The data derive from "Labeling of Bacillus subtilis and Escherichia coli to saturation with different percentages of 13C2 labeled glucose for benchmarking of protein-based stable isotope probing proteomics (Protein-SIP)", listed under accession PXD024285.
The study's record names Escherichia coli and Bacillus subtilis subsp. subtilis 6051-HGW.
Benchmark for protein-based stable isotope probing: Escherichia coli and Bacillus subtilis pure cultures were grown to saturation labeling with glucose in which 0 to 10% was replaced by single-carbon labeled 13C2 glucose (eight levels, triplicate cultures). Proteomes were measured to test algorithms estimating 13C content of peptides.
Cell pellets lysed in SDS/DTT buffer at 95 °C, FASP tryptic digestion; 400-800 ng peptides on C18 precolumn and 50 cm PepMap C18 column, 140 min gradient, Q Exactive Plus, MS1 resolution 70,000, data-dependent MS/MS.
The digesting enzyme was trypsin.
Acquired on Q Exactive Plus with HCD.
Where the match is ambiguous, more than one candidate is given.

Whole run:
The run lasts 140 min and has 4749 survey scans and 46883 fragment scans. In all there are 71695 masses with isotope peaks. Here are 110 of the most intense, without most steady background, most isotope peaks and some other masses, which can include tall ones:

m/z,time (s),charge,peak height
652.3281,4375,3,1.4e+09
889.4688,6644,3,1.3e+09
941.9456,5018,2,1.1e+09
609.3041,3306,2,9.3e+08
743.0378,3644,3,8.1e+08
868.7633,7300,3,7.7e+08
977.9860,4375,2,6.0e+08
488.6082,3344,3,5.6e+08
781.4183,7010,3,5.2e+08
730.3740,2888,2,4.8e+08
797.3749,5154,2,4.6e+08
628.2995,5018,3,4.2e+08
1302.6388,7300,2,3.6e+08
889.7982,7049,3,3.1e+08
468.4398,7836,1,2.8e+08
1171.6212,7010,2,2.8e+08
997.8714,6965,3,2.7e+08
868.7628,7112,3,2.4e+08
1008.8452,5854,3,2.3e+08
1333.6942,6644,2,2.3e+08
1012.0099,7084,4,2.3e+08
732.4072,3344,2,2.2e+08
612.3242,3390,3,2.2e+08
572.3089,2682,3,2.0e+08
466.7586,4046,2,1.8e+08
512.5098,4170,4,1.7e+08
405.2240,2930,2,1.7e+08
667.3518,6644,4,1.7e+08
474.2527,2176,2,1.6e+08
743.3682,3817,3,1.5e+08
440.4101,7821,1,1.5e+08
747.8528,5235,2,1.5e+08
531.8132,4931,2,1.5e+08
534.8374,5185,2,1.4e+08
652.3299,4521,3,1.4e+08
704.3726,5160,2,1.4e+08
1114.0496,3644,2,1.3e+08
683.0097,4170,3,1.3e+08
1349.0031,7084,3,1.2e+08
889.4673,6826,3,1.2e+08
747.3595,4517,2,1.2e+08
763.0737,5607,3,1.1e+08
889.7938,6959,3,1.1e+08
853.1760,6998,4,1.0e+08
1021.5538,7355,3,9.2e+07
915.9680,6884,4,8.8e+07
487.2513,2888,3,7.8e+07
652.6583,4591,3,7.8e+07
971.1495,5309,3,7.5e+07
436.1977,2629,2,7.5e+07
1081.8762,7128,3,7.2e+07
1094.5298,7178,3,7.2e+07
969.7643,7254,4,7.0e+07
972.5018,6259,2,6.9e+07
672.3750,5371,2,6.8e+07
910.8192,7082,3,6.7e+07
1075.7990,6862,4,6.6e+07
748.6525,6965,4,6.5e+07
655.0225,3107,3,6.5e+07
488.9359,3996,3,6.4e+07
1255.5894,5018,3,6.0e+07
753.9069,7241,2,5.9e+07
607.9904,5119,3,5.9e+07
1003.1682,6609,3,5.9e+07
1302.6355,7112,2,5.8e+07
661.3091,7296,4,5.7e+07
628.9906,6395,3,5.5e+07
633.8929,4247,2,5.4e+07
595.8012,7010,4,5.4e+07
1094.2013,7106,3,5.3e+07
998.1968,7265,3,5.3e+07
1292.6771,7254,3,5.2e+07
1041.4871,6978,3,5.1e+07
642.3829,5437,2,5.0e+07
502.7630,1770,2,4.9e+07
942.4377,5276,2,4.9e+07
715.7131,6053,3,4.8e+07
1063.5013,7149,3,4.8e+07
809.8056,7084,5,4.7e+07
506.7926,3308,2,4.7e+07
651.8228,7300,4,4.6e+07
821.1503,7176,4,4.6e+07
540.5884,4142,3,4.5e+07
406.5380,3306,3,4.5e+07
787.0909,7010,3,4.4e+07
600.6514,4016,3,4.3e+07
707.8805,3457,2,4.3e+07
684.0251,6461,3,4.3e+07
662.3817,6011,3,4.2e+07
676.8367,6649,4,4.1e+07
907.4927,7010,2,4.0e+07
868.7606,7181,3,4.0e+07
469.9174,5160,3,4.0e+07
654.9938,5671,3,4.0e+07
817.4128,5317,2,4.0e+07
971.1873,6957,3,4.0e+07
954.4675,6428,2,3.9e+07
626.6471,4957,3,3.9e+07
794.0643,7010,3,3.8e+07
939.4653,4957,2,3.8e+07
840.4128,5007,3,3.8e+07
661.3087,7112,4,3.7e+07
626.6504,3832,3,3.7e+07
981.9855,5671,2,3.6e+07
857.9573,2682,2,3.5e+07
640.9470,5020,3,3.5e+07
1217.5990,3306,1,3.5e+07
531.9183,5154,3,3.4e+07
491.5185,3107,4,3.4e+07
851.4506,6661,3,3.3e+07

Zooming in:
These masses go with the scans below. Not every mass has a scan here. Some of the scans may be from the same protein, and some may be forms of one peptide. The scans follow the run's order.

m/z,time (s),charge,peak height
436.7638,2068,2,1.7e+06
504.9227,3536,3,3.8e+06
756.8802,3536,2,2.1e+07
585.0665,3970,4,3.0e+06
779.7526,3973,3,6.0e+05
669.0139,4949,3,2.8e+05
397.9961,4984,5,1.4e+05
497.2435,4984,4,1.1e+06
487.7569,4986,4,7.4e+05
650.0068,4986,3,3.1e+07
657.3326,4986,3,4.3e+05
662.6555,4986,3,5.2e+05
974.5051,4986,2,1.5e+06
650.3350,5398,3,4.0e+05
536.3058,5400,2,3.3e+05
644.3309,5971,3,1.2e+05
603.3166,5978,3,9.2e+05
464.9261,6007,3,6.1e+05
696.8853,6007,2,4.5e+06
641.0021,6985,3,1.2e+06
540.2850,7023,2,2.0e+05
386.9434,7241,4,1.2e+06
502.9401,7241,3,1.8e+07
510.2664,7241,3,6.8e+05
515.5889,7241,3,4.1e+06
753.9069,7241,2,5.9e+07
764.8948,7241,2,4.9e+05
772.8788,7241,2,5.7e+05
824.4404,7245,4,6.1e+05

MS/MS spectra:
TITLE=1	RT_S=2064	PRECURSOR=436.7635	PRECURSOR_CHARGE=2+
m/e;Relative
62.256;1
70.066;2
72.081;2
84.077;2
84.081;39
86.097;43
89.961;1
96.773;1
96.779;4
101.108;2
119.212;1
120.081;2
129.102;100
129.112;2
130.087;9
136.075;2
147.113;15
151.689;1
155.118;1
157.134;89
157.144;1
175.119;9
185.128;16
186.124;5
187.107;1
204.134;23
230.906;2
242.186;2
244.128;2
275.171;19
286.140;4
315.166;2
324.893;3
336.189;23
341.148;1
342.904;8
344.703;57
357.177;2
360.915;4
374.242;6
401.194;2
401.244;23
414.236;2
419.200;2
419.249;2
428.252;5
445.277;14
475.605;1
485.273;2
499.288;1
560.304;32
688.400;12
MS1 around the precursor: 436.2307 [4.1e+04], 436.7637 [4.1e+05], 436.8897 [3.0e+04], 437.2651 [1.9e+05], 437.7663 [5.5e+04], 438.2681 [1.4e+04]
Peak assignments: 147.113: y1 | 204.134: y2 | 275.171: y3 | 374.242: y4 | 445.277: y5 | 560.304: y6 | 688.400: y7 | 344.703: y7 2+ | 401.244: y8 2+ | 185.128: b2 | 428.252: b4 | 499.288: b5 | 129.102: y1-H2O | 130.087: y1-NH3 | 186.124: y2-H2O | 187.107: y2-NH3 | 336.189: y7-NH3 2+ | 157.134: a2 | 242.186: internal LK | 244.128: internal KD | 286.140: internal DAV | 315.166: internal KDA | 357.177: internal DAVA | 414.236: internal KDAV | 72.081: Imm-V | 84.081: Imm-K-NH3 | 86.097: Imm-L/I | 101.108: Imm-K
Proposed peptide: ALKDAVAGK
Confidence: 99%
Protein: DNA-binding protein HU 1 (hbs, P08821)

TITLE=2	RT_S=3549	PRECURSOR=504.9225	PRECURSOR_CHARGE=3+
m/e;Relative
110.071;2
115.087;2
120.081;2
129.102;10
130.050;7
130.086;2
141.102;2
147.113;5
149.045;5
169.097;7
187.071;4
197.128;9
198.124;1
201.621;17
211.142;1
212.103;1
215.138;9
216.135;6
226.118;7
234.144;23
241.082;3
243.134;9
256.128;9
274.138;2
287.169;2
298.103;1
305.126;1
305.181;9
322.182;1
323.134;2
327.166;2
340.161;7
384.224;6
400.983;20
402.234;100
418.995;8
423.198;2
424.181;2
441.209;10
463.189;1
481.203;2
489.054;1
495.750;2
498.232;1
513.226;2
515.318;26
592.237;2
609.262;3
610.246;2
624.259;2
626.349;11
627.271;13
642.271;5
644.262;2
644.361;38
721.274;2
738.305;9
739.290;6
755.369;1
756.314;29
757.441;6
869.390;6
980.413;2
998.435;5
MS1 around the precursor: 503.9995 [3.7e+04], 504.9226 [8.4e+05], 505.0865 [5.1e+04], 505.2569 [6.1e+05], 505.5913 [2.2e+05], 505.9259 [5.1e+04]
Peak assignments: 147.113: y1 | 234.144: y2 | 305.181: y3 | 402.234: y4 | 201.621: y4 2+ | 515.318: y5 | 644.361: y6 | 757.441: y7 | 212.103: b2 | 340.161: b3 | 441.209: b4 | 498.232: b5 | 627.271: b6 | 756.314: b7 | 869.390: b8 | 998.435: b9 | 129.102: y1-H2O | 130.086: y1-NH3 | 216.135: y2-H2O | 287.169: y3-H2O | 384.224: y4-H2O | 626.349: y6-H2O | 323.134: b3-NH3 | 423.198: b4-H2O | 424.181: b4-NH3 | 481.203: b5-NH3 | 609.262: b6-H2O | 610.246: b6-NH3 | 738.305: b7-H2O | 739.290: b7-NH3 | 141.102: internal PA-CO | 169.097: internal PA | 187.071: internal GE | 198.124: internal PQ-CO | 211.142: internal IP | 215.138: internal EI-CO | 226.118: internal PQ | 243.134: internal EI | 256.128: internal PAS | 327.166: internal PQT | 513.226: internal PQTGE | 642.271: internal PQTGEE
Proposed peptide: NPQTGEEIEIPASK
Confidence: 99%
Protein: DNA-binding protein HU 1 (hbs, P08821)

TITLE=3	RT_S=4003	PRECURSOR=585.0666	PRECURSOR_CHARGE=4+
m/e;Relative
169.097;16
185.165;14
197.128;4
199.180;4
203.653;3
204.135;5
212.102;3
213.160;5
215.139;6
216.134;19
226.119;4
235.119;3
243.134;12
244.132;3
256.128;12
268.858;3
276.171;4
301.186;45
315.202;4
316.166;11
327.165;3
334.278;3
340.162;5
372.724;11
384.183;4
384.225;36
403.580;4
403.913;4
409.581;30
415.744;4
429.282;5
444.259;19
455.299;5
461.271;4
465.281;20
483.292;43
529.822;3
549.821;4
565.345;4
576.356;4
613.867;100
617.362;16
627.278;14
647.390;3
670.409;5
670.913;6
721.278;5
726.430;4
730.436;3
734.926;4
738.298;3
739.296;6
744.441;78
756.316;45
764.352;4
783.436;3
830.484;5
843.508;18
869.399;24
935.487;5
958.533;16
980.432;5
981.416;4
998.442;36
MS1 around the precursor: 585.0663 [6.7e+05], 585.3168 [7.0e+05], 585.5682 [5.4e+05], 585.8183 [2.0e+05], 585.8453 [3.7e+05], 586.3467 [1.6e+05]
Compared with scan 2, the neutral mass is about 824.49 Da heavier. The peaks in common include that scan's b2, b3, b6, b7, b8 and b9. Shifted by that mass, divided by the ion's charge: that scan's y4 2+ to 613.867 (y12 2+ here).
Peak assignments: 204.135: y2 | 301.186: y3 | 429.282: y4 | 576.356: y5 | 647.390: y6 | 744.441: y7 | 372.724: y7 2+ | 843.508: y8 | 529.822: y10 2+ | 565.345: y11 2+ | 613.867: y12 2+ | 409.581: y12 3+ | 670.409: y13 2+ | 734.926: y14 2+ | 212.102: b2 | 340.162: b3 | 627.278: b6 | 756.316: b7 | 869.399: b8 | 998.442: b9 | 739.296: b7-NH3 | 980.432: b9-H2O | 981.416: b9-NH3 | 169.097: internal PA | 197.128: internal VP | 215.139: internal EI-CO | 216.134: internal SK | 226.119: internal PQ | 243.134: internal EI | 256.128: internal PAS | 276.171: internal FK | 315.202: internal SKV | 316.166: internal PAF | 327.165: internal PQT | 384.225: internal PASK | 444.259: internal PAFK | 483.292: internal PASKV | 670.913: y13 2+ iso1
Proposed peptide: NPQTGEEIEIPASKVPAFKPGK
Confidence: 99%
Protein: DNA-binding protein HU 1 (hbs, P08821)

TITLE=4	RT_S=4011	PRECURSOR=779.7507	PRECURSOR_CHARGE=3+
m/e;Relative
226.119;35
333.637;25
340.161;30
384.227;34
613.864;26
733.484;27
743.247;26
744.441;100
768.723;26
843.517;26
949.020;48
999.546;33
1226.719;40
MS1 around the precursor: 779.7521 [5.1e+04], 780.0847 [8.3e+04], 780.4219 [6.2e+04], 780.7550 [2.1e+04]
Same neutral mass as scan 3, in a different charge state and at about the same time. The peaks in common include that scan's b3, y7, y8 and y12 2+.
Peak assignments: 744.441: y7 | 843.517: y8 | 1226.719: y12 | 613.864: y12 2+ | 949.020: y18 2+ | 999.546: y19 2+ | 340.161: b3 | 226.119: internal PQ
Proposed peptide: NPQTGEEIEIPASKVPAFKPGK
Confidence: 60%
Protein: DNA-binding protein HU 1 (hbs, P08821), if the peptide is right

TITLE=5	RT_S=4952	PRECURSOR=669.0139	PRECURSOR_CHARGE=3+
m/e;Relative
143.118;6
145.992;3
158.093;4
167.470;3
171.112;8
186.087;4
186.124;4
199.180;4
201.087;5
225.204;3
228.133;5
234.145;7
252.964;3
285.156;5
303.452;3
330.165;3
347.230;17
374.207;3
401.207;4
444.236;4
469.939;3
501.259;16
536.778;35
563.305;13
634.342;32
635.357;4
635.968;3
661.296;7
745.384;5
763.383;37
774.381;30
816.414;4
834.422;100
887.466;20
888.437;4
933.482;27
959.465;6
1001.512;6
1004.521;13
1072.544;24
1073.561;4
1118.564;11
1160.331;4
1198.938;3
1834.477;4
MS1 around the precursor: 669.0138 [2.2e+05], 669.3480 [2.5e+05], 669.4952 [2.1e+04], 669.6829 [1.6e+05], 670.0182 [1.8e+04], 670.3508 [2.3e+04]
Peak assignments: 234.145: y2 | 347.230: y3 | 563.305: y5 | 634.342: y6 | 763.383: y7 | 834.422: y8 | 933.482: y9 | 1004.521: y10 | 1118.564: y11 | 661.296: b5 | 774.381: b6 | 887.466: b7 | 444.236: b7 2+ | 1001.512: b8 | 501.259: b8 2+ | 1072.544: b9 | 536.778: b9 2+ | 745.384: y7-H2O | 816.414: y8-H2O | 143.118: internal AV-CO | 158.093: internal NA-CO | 171.112: internal AV | 186.087: internal NA | 201.087: internal AE | 228.133: internal IN | 285.156: internal NAV | 330.165: internal SEL
Proposed peptide: MNK[Carbamidomethyl]TELINAVAEASELSK
Confidence: 70%
Protein: DNA-binding protein HU 1 (hbs, P08821), if the peptide is right

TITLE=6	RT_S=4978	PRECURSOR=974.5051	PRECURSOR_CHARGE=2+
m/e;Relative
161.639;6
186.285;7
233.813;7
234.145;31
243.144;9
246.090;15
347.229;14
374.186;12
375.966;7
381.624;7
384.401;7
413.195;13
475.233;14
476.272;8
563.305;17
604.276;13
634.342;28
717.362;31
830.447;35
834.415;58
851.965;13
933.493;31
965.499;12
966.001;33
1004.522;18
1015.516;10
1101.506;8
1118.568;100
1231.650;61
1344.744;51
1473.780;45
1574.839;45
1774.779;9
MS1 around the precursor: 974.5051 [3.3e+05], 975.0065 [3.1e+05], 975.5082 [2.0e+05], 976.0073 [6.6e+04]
Peak assignments: 234.145: y2 | 347.229: y3 | 476.272: y4 | 563.305: y5 | 634.342: y6 | 834.415: y8 | 933.493: y9 | 1004.522: y10 | 1118.568: y11 | 1231.650: y12 | 1344.744: y13 | 1473.780: y14 | 1574.839: y15 | 851.965: y16 2+ | 246.090: b2 | 374.186: b3 | 475.233: b4 | 604.276: b5 | 717.362: b6 | 830.447: b7 | 1015.516: b9 | 965.499: precursor-H2O 2+ | 966.001: precursor-NH3 2+ | 243.144: internal NK
Proposed peptide: MNKTELINAVAEASELSK
Confidence: 99%
Protein: DNA-binding protein HU 1 (hbs, P08821)

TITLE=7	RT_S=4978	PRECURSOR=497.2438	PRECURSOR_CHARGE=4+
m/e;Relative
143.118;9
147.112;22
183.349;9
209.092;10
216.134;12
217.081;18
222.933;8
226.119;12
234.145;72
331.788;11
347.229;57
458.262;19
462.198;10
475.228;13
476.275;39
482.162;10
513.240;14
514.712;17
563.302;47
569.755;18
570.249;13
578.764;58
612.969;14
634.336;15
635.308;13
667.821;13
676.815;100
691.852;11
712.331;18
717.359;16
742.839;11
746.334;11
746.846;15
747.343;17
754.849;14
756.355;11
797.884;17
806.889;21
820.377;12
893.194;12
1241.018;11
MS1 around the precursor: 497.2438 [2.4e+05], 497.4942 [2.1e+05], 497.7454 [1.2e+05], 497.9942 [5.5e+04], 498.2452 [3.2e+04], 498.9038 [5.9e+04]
Compared with scan 6, the neutral mass is about 37.95 Da heavier. Recurring here: that scan's b4, b6, y2, y3, y4, y5 and y6.
Peak assignments: 147.112: y1 | 234.145: y2 | 347.229: y3 | 476.275: y4 | 563.302: y5 | 634.336: y6 | 578.764: y11 2+ | 635.308: y12 2+ | 691.852: y13 2+ | 756.355: y14 2+ | 806.889: y15 2+ | 475.228: b4 | 717.359: b6 | 676.815: b12 2+ | 712.331: b13 2+ | 820.377: b15 2+ | 216.134: y2-H2O | 458.262: y4-H2O | 569.755: y11-H2O 2+ | 570.249: y11-NH3 2+ | 797.884: y15-H2O 2+ | 667.821: b12-H2O 2+ | 746.846: b14-H2O 2+ | 747.343: b14-NH3 2+ | 217.081: internal SE
Proposed peptide: MNKTELINAVAEASELSK with a calcium ion in place of two protons (+37.947 Da); the site is not settled
Confidence: 90%
Protein: DNA-binding protein HU 1 (hbs, P08821)

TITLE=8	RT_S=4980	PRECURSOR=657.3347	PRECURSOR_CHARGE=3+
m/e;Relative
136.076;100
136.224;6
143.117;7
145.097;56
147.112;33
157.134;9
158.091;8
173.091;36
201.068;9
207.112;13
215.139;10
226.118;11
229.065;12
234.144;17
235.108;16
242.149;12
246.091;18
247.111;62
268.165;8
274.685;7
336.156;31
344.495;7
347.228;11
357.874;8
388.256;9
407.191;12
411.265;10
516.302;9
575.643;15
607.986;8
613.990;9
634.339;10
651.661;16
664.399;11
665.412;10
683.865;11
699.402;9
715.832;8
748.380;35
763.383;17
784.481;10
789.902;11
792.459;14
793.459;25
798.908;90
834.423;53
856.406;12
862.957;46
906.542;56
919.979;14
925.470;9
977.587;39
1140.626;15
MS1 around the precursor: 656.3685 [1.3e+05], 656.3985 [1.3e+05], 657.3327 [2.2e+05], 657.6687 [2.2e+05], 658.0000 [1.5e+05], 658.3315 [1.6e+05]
Compared with scan 6, this peptide measures about 21.99 Da heavier. Recurring here: that scan's b2, y2, y3, y6 and y8. Shifted by that mass, divided by the ion's charge: that scan's y16 2+ to 862.957.
Peak assignments: 147.112: y1 | 234.144: y2 | 347.228: y3 | 634.339: y6 | 763.383: y7 | 834.423: y8 | 748.380: y14 2+ | 798.908: y15 2+ | 862.957: y16 2+ | 575.643: y16 3+ | 919.979: y17 2+ | 246.091: b2 | 789.902: y15-H2O 2+ | 229.065: b2-NH3 | 651.661: precursor-NH3 3+ | 242.149: internal AVA
Proposed peptide: MNKTELINAVAEASELSK, carrying a sodium ion in place of a proton (+21.982 Da) at an undetermined site
Confidence: 90%
Protein: DNA-binding protein HU 1 (hbs, P08821)

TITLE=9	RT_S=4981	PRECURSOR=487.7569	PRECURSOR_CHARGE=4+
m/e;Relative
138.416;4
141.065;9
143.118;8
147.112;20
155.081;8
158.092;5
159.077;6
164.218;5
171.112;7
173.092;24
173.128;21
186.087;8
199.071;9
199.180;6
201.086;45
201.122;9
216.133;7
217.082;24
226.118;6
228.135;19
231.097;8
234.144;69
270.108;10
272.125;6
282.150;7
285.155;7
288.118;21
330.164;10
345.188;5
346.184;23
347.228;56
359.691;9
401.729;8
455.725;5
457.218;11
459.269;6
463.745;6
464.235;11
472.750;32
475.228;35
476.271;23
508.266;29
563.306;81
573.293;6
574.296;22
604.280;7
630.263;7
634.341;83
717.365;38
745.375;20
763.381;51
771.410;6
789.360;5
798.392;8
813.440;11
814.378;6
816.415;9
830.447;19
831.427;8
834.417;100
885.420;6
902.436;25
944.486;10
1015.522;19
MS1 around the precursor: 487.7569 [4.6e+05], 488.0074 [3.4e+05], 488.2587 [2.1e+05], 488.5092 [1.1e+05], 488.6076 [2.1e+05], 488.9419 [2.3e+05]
The same neutral mass as scan 6, in a different charge state and at about the same time. Shared peaks include that scan's b7, b9, y2, y3, y4, y5, y6 and y8.
Peak assignments: 147.112: y1 | 234.144: y2 | 347.228: y3 | 476.271: y4 | 563.306: y5 | 282.150: y5 2+ | 634.341: y6 | 763.381: y7 | 834.417: y8 | 475.228: b4 | 604.280: b5 | 717.365: b6 | 830.447: b7 | 944.486: b8 | 472.750: b8 2+ | 1015.522: b9 | 508.266: b9 2+ | 216.133: y2-H2O | 745.375: y7-H2O | 816.415: y8-H2O | 457.218: b4-H2O | 463.745: b8-H2O 2+ | 464.235: b8-NH3 2+ | 346.184: a3 | 141.065: internal AS-H2O | 143.118: internal AV-CO | 158.092: internal NA-CO | 159.077: internal AS | 171.112: internal AV | 173.092: internal AE-CO | 173.128: internal LS-CO | 186.087: internal NA | 199.071: internal SE-H2O | 201.086: internal AE | 201.122: internal LS | 217.082: internal SE | 228.135: internal IN | 231.097: internal TE | 270.108: internal EAS-H2O | 272.125: internal AEA | 285.155: internal NAV | 288.118: internal EAS | 330.164: internal SEL
Proposed peptide: MNKTELINAVAEASELSK
Confidence: 99%
Protein: DNA-binding protein HU 1 (hbs, P08821)

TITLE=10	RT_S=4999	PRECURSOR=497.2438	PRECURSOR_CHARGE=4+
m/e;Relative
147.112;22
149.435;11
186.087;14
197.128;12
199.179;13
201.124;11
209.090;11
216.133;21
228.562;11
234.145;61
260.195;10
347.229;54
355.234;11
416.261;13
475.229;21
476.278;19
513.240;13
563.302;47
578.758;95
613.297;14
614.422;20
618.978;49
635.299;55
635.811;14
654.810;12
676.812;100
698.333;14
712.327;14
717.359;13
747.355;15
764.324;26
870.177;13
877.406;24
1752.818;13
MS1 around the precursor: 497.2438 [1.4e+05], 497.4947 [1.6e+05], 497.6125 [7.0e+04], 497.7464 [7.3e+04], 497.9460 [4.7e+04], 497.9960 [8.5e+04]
Same precursor as scan 7 and at about the same time. The peaks in common include that scan's b13 2+, y1, y2, y3, y4, y5, y11 2+ and y12 2+.
Peak assignments: 147.112: y1 | 234.145: y2 | 347.229: y3 | 476.278: y4 | 563.302: y5 | 578.758: y11 2+ | 635.299: y12 2+ | 618.978: y17 3+ | 475.229: b4 | 717.359: b6 | 676.812: b12 2+ | 712.327: b13 2+ | 1752.818: b16 | 216.133: y2-H2O | 747.355: y14-H2O 2+ | 186.087: internal NA | 201.124: internal LS
Proposed peptide: MNKTELINAVAEASELSK + a calcium ion in place of two protons (+37.947 Da) (site open)
Confidence: 90%
Protein: DNA-binding protein HU 1 (hbs, P08821)

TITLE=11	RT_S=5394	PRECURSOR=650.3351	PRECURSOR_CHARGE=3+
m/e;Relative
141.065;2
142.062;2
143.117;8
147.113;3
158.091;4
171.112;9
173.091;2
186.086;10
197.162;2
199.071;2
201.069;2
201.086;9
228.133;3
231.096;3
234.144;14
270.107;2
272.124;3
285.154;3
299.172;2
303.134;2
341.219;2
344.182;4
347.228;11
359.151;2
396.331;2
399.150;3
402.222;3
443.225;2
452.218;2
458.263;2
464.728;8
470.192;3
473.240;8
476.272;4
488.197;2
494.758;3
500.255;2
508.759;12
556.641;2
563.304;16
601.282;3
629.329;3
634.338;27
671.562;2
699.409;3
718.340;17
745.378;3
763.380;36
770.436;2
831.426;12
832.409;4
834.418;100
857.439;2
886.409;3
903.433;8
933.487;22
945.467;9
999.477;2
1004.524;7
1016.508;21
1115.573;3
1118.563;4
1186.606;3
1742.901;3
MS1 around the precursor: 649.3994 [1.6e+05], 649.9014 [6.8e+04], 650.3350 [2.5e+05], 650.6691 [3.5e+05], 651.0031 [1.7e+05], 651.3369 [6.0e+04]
Against scan 9, the neutral mass is about 0.98 Da heavier. Shared peaks include scan 9's y1, y2, y3, y4, y5, y6, y7 and y8. Shifted by that mass, divided by the ion's charge: that scan's b6 to 718.340, b7 to 831.426, b8 to 945.467, b8 2+ to 473.240, b9 to 1016.508.
Peak assignments: 147.113: y1 | 234.144: y2 | 347.228: y3 | 476.272: y4 | 563.304: y5 | 634.338: y6 | 763.380: y7 | 834.418: y8 | 933.487: y9 | 1004.524: y10 | 1118.563: y11 | 303.134: b5 2+ | 718.340: b6 | 831.426: b7 | 945.467: b8 | 473.240: b8 2+ | 1016.508: b9 | 508.759: b9 2+ | 1115.573: b10 | 1186.606: b11 | 458.263: y4-H2O | 745.378: y7-H2O | 464.728: b8-NH3 2+ | 999.477: b9-NH3 | 143.117: internal AV-CO | 158.091: internal NA-CO | 171.112: internal AV | 173.091: internal AE-CO | 186.086: internal NA | 201.086: internal AE | 228.133: internal IN | 231.096: internal TE | 272.124: internal AEA | 285.154: internal NAV | 299.172: internal INA | 341.219: internal LIN | 344.182: internal TEL
Proposed peptide: MN[Deamidated]KTELINAVAEASELSK
Confidence: 95%
Protein: DNA-binding protein HU 1 (hbs, P08821)

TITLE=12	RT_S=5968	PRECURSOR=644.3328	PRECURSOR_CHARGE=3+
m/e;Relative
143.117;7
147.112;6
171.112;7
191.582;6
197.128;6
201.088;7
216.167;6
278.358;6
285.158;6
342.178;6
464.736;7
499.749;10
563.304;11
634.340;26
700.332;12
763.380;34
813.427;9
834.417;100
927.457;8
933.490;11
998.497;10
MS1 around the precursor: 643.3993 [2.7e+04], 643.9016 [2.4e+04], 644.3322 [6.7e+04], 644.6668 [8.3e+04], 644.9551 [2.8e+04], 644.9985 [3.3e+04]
Compared with scan 6, this peptide measures about 17.02 Da lighter. The peaks in common include that scan's y5, y6, y8 and y9. Shifted by that mass: scan 6's b6 to 700.332, b7 to 813.427, b9 to 998.497.
Peak assignments: 147.112: y1 | 563.304: y5 | 634.340: y6 | 763.380: y7 | 834.417: y8 | 933.490: y9 | 700.332: b6 | 813.427: b7 | 927.457: b8 | 998.497: b9 | 499.749: b9 2+ | 143.117: internal AV-CO | 171.112: internal AV | 201.088: internal AE
Proposed peptide: MN[Ammonia-loss]KTELINAVAEASELSK
Confidence: 70%
Protein: DNA-binding protein HU 1 (hbs, P08821), if the peptide is right

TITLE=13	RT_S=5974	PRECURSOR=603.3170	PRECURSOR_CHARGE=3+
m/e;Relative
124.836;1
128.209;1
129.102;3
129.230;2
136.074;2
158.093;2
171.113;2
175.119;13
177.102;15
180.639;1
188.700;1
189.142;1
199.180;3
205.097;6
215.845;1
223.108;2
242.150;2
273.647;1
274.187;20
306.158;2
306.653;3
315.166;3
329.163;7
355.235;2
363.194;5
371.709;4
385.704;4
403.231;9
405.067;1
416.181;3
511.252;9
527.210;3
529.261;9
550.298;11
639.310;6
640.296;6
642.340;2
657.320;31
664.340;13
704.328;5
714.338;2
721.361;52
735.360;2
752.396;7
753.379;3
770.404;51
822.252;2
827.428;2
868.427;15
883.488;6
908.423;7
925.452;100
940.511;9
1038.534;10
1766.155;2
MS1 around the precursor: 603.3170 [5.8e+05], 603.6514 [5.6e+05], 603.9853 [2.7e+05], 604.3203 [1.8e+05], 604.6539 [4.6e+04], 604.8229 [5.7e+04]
Peak assignments: 175.119: y1 | 274.187: y2 | 403.231: y3 | 550.298: y4 | 664.340: y5 | 721.361: y6 | 868.427: y7 | 925.452: y8 | 1038.534: y9 | 416.181: b4 | 529.261: b5 | 657.320: b6 | 329.163: b6 2+ | 770.404: b7 | 385.704: b7 2+ | 883.488: b8 | 940.511: b9 | 158.093: y1-NH3 | 908.423: y8-NH3 | 511.252: b5-H2O | 639.310: b6-H2O | 640.296: b6-NH3 | 752.396: b7-H2O | 753.379: b7-NH3 | 171.113: internal IG | 177.102: internal GF-CO | 205.097: internal GF | 242.150: internal IQ | 355.235: internal IQL
Proposed peptide: N[Deamidated]GDKIQLIGFGNFEVR
Confidence: 98%
Protein: DNA-binding protein HU 1 (hbs, P08821)

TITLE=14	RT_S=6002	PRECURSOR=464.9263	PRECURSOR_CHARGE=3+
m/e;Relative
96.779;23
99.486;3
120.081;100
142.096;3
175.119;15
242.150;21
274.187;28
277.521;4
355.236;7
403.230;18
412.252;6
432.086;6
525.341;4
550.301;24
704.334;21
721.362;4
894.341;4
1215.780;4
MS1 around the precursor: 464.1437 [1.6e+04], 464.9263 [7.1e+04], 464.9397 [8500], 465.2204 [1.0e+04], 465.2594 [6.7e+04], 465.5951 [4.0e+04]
Against scan 13, this peptide measures about 415.17 Da lighter. Shared peaks include that scan's y1, y2, y3, y4 and y6. Moved by the same mass: scan 13's b6 to 242.150 (b2 here), b7 to 355.236 (b3 here), b9 to 525.341 (b5 here).
Peak assignments: 175.119: y1 | 274.187: y2 | 403.230: y3 | 550.301: y4 | 721.362: y6 | 242.150: b2 | 355.236: b3 | 525.341: b5 | 704.334: y6-NH3 | 120.081: Imm-F
Proposed peptide: IQLIGFGNFEVR
Confidence: 99%
Protein: DNA-binding protein HU 1 (hbs, P08821)

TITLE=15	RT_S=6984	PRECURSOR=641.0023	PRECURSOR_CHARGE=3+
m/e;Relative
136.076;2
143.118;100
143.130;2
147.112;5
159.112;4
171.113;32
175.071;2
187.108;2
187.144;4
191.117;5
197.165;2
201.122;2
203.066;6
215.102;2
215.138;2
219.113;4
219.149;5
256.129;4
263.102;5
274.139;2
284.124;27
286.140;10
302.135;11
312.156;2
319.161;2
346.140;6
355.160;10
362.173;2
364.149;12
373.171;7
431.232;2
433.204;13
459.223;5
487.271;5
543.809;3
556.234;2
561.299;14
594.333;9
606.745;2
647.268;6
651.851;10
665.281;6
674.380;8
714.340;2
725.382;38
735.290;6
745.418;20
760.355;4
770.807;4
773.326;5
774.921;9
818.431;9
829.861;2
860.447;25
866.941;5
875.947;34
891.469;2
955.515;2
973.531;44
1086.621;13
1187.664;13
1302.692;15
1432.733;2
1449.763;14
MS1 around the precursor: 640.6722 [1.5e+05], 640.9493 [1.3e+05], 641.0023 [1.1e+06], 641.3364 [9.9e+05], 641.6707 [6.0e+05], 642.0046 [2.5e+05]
Peak assignments: 147.112: y1 | 319.161: y3 | 433.204: y4 | 561.299: y5 | 674.380: y6 | 745.418: y7 | 860.447: y8 | 973.531: y9 | 487.271: y9 2+ | 1086.621: y10 | 543.809: y10 2+ | 1187.664: y11 | 594.333: y11 2+ | 1302.692: y12 | 651.851: y12 2+ | 1449.763: y13 | 725.382: y13 2+ | 774.921: y14 2+ | 818.431: y15 2+ | 875.947: y16 2+ | 171.113: b2 | 286.140: b3 | 373.171: b4 | 302.135: y3-NH3 | 955.515: y9-H2O | 1432.733: y13-NH3 | 866.941: y16-H2O 2+ | 355.160: b4-H2O | 143.118: a2 | 159.112: internal SV-CO | 175.071: internal DS-CO | 187.108: internal SV | 187.144: internal TI-CO | 203.066: internal DS | 215.102: internal VD | 215.138: internal TI | 263.102: internal FD | 346.140: internal FDT-H2O | 362.173: internal VFD | 364.149: internal FDT
Proposed peptide: AVDSVFDTILDALKNGDK
Confidence: 99%
Protein: DNA-binding protein HU 1 (hbs, P08821)

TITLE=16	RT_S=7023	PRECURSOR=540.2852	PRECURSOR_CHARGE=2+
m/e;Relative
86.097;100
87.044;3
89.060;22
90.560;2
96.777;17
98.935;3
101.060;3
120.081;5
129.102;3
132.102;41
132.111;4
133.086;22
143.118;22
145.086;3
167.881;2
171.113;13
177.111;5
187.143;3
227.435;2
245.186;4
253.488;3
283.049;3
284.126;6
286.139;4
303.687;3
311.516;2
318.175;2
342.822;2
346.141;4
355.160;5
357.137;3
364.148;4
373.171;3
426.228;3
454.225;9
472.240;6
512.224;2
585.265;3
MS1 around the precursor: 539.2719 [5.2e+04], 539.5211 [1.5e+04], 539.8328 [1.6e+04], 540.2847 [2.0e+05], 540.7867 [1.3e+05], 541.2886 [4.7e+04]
Compared with scan 15, this peptide measures about 841.43 Da lighter. Recurring here: that scan's b2, b3 and b4. Moved by the same mass: that scan's y9 to 132.102 (y1 here), y10 to 245.186 (y2 here).
Peak assignments: 132.102: y1 | 245.186: y2 | 171.113: b2 | 286.139: b3 | 373.171: b4 | 472.240: b5 | 355.160: b4-H2O | 454.225: b5-H2O | 143.118: a2 | 346.141: internal FDT-H2O | 364.148: internal FDT | 86.097: Imm-L/I | 120.081: Imm-F
Proposed peptide: AVDSVFDTIL
Confidence: 99%
Protein: DNA-binding protein HU 1 (hbs, P08821)

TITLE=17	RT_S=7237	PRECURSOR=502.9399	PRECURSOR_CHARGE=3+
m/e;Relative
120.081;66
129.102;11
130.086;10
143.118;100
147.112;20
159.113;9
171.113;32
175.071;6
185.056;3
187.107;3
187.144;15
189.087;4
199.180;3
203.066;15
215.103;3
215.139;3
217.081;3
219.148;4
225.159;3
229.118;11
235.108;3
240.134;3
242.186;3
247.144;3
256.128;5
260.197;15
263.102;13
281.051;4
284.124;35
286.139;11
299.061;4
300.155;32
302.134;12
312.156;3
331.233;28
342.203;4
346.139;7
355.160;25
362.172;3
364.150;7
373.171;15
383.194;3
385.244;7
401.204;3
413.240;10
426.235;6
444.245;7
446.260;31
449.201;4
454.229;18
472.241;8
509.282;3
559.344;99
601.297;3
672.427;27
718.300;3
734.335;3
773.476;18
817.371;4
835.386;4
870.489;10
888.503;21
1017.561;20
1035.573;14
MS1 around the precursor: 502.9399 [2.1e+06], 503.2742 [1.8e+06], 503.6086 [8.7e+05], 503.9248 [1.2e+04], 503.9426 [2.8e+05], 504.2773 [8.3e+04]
Compared with scan 15, this peptide measures about 414.19 Da lighter. The peaks in common include that scan's b2, b3, b4 and y1. Shifted by that mass: that scan's y6 to 260.197 (y2 here), y7 to 331.233 (y3 here), y8 to 446.260 (y4 here), y9 to 559.344 (y5 here), y10 to 672.427 (y6 here).
Peak assignments: 147.112: y1 | 260.197: y2 | 331.233: y3 | 446.260: y4 | 559.344: y5 | 672.427: y6 | 773.476: y7 | 888.503: y8 | 1035.573: y9 | 171.113: b2 | 286.139: b3 | 373.171: b4 | 472.241: b5 | 734.335: b7 | 835.386: b8 | 129.102: y1-H2O | 130.086: y1-NH3 | 242.186: y2-H2O | 870.489: y8-H2O | 1017.561: y9-H2O | 509.282: y9-H2O 2+ | 355.160: b4-H2O | 454.229: b5-H2O | 601.297: b6-H2O | 817.371: b8-H2O | 143.118: a2 | 444.245: a5 | 159.113: internal SV-CO | 175.071: internal DS-CO | 185.056: internal DS-H2O | 187.107: internal SV | 187.144: internal TI-CO | 189.087: internal DT-CO | 203.066: internal DS | 215.103: internal VD | 215.139: internal TI | 217.081: internal DT | 219.148: internal VF-CO | 229.118: internal LD | 235.108: internal FD-CO | 247.144: internal VF | 263.102: internal FD | 284.124: internal VDS-H2O | 300.155: internal LDA | 302.134: internal VDS | 342.203: internal ILD | 346.139: internal FDT-H2O | 362.172: internal VFD | 364.150: internal FDT | 401.204: internal VDSV | 413.240: internal ILDA | 449.201: internal DSVF | 120.081: Imm-F
Proposed peptide: AVDSVFDTILDALK
Confidence: 99%
Protein: DNA-binding protein HU 1 (hbs, P08821)

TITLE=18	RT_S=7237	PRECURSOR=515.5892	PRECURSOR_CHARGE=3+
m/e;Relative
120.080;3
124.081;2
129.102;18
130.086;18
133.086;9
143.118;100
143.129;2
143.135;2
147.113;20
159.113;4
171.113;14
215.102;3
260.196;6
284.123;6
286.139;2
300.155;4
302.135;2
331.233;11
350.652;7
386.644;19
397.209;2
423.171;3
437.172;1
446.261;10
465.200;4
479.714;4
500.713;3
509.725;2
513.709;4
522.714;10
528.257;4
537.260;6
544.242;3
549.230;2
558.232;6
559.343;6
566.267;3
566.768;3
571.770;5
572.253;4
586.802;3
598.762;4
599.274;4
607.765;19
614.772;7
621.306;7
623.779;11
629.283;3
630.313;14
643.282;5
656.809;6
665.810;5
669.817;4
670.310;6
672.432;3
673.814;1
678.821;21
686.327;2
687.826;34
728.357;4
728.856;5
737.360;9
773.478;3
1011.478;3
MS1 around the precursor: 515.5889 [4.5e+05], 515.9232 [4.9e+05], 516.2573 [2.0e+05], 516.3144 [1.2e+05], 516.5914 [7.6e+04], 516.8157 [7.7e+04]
Relative to scan 17, this peptide measures about 37.95 Da heavier. The peaks in common include that scan's b3, y1, y2, y3, y4, y5, y6 and y7.
Peak assignments: 147.113: y1 | 260.196: y2 | 331.233: y3 | 446.261: y4 | 559.343: y5 | 672.432: y6 | 773.478: y7 | 537.260: y9 2+ | 586.802: y10 2+ | 630.313: y11 2+ | 687.826: y12 2+ | 737.360: y13 2+ | 171.113: b2 | 286.139: b3 | 129.102: y1-H2O | 130.086: y1-NH3 | 528.257: y9-H2O 2+ | 621.306: y11-H2O 2+ | 678.821: y12-H2O 2+ | 728.357: y13-H2O 2+ | 143.118: a2 | 215.102: internal VD | 284.123: internal VDS-H2O | 300.155: internal LDA | 302.135: internal VDS | 120.080: Imm-F | 728.856: y13-H2O 2+ iso1
Proposed peptide: AVDSVFDTILDALK and a calcium ion in place of two protons (+37.947 Da), position not fixed by the fragments
Confidence: 90%
Protein: DNA-binding protein HU 1 (hbs, P08821)

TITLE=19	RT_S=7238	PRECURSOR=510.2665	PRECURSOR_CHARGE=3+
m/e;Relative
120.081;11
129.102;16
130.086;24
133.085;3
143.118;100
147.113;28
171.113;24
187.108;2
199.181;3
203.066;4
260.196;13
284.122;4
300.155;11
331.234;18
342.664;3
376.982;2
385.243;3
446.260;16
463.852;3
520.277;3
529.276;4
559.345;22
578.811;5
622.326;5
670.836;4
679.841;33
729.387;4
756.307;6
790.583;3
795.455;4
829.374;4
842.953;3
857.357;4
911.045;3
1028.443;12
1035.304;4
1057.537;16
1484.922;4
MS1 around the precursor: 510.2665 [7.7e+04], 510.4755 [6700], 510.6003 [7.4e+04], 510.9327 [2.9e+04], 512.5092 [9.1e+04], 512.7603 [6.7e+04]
Compared with scan 17, the neutral mass is about 21.98 Da heavier. The peaks in common include that scan's b2, y1, y2, y3, y4 and y5. Shifted by that mass: scan 17's b7 to 756.307, b8 to 857.357, y9 to 1057.537.
Peak assignments: 147.113: y1 | 260.196: y2 | 331.234: y3 | 446.260: y4 | 559.345: y5 | 1057.537: y9 | 529.276: y9 2+ | 578.811: y10 2+ | 622.326: y11 2+ | 679.841: y12 2+ | 729.387: y13 2+ | 171.113: b2 | 756.307: b7 | 857.357: b8 | 129.102: y1-H2O | 130.086: y1-NH3 | 520.277: y9-H2O 2+ | 670.836: y12-H2O 2+ | 143.118: a2 | 187.108: internal SV | 203.066: internal DS | 300.155: internal LDA | 120.081: Imm-F
Proposed peptide: AVDSVFDTILDALK with a sodium ion in place of a proton (+21.982 Da); the site is not settled
Confidence: 90%
Protein: DNA-binding protein HU 1 (hbs, P08821)

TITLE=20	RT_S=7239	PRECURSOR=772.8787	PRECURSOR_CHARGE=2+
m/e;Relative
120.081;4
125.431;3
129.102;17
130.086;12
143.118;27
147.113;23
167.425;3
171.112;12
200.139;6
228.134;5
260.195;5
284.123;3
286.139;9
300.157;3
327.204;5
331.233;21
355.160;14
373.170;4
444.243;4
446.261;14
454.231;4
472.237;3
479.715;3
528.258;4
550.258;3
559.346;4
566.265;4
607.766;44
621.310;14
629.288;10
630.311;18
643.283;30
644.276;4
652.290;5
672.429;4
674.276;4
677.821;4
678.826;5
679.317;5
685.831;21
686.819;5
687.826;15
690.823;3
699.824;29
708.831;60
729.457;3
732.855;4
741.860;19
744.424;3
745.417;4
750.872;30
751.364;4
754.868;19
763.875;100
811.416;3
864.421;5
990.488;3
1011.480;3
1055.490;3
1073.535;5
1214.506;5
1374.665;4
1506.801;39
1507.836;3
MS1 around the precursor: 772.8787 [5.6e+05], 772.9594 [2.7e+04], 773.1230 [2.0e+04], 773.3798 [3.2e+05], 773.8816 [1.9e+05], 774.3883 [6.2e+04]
The same neutral mass as scan 18, in a different charge state and at about the same time. Shared peaks include scan 18's y1, y2, y3, y4, y5, y6, y11 2+ and y12 2+.
Peak assignments: 147.113: y1 | 260.195: y2 | 331.233: y3 | 446.261: y4 | 559.346: y5 | 672.429: y6 | 1073.535: y9 | 630.311: y11 2+ | 1374.665: y12 | 687.826: y12 2+ | 171.112: b2 | 286.139: b3 | 373.170: b4 | 472.237: b5 | 1214.506: b11 | 129.102: y1-H2O | 130.086: y1-NH3 | 1055.490: y9-H2O | 528.258: y9-H2O 2+ | 621.310: y11-H2O 2+ | 678.826: y12-H2O 2+ | 679.317: y12-NH3 2+ | 355.160: b4-H2O | 454.231: b5-H2O | 143.118: a2 | 444.243: a5 | 763.875: precursor-H2O 2+ | 300.157: internal LDA | 120.081: Imm-F
Proposed peptide: AVDSVFDTILDALK with a calcium ion in place of two protons (+37.947 Da); the site is not settled
Confidence: 90%
Protein: DNA-binding protein HU 1 (hbs, P08821)

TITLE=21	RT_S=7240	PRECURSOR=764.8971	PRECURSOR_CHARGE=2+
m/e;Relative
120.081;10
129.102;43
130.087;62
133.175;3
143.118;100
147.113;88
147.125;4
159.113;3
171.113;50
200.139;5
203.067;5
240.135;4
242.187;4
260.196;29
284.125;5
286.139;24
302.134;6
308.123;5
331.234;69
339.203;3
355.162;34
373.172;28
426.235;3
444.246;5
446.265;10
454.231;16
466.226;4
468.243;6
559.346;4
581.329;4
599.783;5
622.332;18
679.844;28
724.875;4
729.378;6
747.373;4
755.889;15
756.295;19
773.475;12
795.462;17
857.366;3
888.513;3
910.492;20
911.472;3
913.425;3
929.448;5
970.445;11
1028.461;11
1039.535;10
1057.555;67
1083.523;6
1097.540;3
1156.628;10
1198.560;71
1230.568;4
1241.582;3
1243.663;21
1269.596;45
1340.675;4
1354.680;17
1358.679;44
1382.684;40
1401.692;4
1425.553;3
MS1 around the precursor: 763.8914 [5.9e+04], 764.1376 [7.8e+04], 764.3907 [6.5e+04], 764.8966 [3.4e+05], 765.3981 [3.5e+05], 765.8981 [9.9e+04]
Same neutral mass as scan 19, in a different charge state and at about the same time. Recurring here: that scan's y2, y3, y4, y5, y9, y11 2+, y12 2+ and y13 2+.
Peak assignments: 147.113: y1 | 260.196: y2 | 331.234: y3 | 446.265: y4 | 559.346: y5 | 773.475: y7 | 910.492: y8 | 1057.555: y9 | 1156.628: y10 | 1243.663: y11 | 622.332: y11 2+ | 1358.679: y12 | 679.844: y12 2+ | 729.378: y13 2+ | 171.113: b2 | 286.139: b3 | 373.172: b4 | 857.366: b8 | 970.445: b9 | 1083.523: b10 | 1198.560: b11 | 1269.596: b12 | 1382.684: b13 | 129.102: y1-H2O | 130.087: y1-NH3 | 242.187: y2-H2O | 1039.535: y9-H2O | 1340.675: y12-H2O | 355.162: b4-H2O | 454.231: b5-H2O | 143.118: a2 | 1354.680: a13 | 755.889: precursor-H2O 2+ | 203.067: internal DS | 284.125: internal VDS-H2O | 302.134: internal VDS | 120.081: Imm-F
Proposed peptide: AVDSVFDTILDALK and a sodium ion in place of a proton (+21.982 Da), position not fixed by the fragments
Confidence: 90%
Protein: DNA-binding protein HU 1 (hbs, P08821)

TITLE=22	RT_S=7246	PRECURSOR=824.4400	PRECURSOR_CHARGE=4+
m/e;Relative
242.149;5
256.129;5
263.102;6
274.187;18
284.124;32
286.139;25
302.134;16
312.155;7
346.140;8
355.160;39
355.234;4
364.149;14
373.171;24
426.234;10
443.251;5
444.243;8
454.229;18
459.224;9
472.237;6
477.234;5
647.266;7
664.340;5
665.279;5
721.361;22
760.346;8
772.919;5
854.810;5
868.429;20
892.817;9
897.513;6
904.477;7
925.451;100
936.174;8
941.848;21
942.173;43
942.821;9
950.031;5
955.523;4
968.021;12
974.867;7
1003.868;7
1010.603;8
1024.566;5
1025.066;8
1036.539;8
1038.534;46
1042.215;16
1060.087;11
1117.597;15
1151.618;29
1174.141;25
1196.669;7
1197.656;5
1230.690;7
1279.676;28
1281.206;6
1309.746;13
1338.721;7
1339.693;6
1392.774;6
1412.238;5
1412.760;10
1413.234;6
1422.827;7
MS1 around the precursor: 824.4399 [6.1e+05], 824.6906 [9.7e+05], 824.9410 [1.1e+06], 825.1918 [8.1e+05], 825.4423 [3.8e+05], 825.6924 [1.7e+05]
Against scan 15, the neutral mass is about 1373.75 Da heavier. Recurring here: that scan's b3 and b4. Moved by the same mass, divided by the ion's charge: scan 15's y9 2+ to 1174.141 (y21 2+ here), y10 2+ to 1230.690 (y22 2+ here), y11 2+ to 1281.206 (y23 2+ here), y12 2+ to 1338.721 (y24 2+ here).
Peak assignments: 274.187: y2 | 664.340: y5 | 721.361: y6 | 868.429: y7 | 925.451: y8 | 1038.534: y9 | 1151.618: y10 | 1279.676: y11 | 968.021: y17 2+ | 1024.566: y18 2+ | 1060.087: y19 2+ | 1117.597: y20 2+ | 1174.141: y21 2+ | 1230.690: y22 2+ | 1281.206: y23 2+ | 1338.721: y24 2+ | 892.817: y24 3+ | 974.867: y26 3+ | 1003.868: y27 3+ | 1042.215: y28 3+ | 286.139: b3 | 373.171: b4 | 472.237: b5 | 355.160: b4-H2O | 454.229: b5-H2O | 444.243: a5 | 242.149: internal IQ | 263.102: internal FD | 284.124: internal VDS-H2O | 302.134: internal VDS | 346.140: internal FDT-H2O | 355.234: internal IQL | 364.149: internal FDT | 443.251: internal DTIL | 477.234: internal FDTI | 1025.066: y18 2+ iso1
Proposed peptide: AVDSVFDTILDALKNGDKIQLIGFGNFEVR
Confidence: 99%
Protein: DNA-binding protein HU 1 (hbs, P08821)

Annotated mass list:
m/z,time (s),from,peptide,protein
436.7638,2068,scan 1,ALKDAVAGK,hbs
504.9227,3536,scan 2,NPQTGEEIEIPASK,hbs
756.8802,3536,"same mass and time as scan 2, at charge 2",NPQTGEEIEIPASK,hbs
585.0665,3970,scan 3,NPQTGEEIEIPASKVPAFKPGK,hbs
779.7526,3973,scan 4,NPQTGEEIEIPASKVPAFKPGK (uncertain),"hbs, if the peptide is right"
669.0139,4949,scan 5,MNK[Carbamidomethyl]TELINAVAEASELSK (uncertain),"hbs, if the peptide is right"
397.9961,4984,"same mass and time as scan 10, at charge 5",MNKTELINAVAEASELSK with a calcium ion in place of two protons (+37.947 Da) (unlocalised),hbs
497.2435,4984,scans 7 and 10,MNKTELINAVAEASELSK with a calcium ion in place of two protons (+37.947 Da) (unlocalised),hbs
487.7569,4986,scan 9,MNKTELINAVAEASELSK,hbs
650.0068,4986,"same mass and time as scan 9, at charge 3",MNKTELINAVAEASELSK,hbs
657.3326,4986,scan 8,MNKTELINAVAEASELSK + a sodium ion in place of a proton (+21.982 Da) (site open),hbs
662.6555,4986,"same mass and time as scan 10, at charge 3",MNKTELINAVAEASELSK + a calcium ion in place of two protons (+37.947 Da) (site open),hbs
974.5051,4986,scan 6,MNKTELINAVAEASELSK,hbs
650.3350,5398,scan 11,MN[Deamidated]KTELINAVAEASELSK,hbs
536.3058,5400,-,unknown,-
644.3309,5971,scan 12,MN[Ammonia-loss]KTELINAVAEASELSK (uncertain),"hbs, if the peptide is right"
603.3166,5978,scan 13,N[Deamidated]GDKIQLIGFGNFEVR,hbs
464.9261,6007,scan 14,IQLIGFGNFEVR,hbs
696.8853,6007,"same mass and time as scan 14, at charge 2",IQLIGFGNFEVR,hbs
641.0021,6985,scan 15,AVDSVFDTILDALKNGDK,hbs
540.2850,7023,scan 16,AVDSVFDTIL,hbs
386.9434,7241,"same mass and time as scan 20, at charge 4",AVDSVFDTILDALK + a calcium ion in place of two protons (+37.947 Da) (site open),hbs
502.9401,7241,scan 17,AVDSVFDTILDALK,hbs
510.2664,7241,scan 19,"AVDSVFDTILDALK, carrying a sodium ion in place of a proton (+21.982 Da) at an undetermined site",hbs
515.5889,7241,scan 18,AVDSVFDTILDALK + a calcium ion in place of two protons (+37.947 Da) (site open),hbs
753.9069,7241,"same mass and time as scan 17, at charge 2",AVDSVFDTILDALK,hbs
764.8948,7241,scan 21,"AVDSVFDTILDALK and a sodium ion in place of a proton (+21.982 Da), position not fixed by the fragments",hbs
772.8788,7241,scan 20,AVDSVFDTILDALK + a calcium ion in place of two protons (+37.947 Da) (site open),hbs
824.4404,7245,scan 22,AVDSVFDTILDALKNGDKIQLIGFGNFEVR,hbs

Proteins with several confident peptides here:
- Scans 1, 2, 3, 6, 7, 8, 9, 10, 11, 13, 14, 15, 16, 17, 18, 19, 20, 21 and 22: 10 peptides of DNA-binding protein HU 1 (hbs, P08821). These scans cover residues 1-18, 24-53 and 62-92 of its 92 residues. Scans 4, 5 and 12 may belong here too.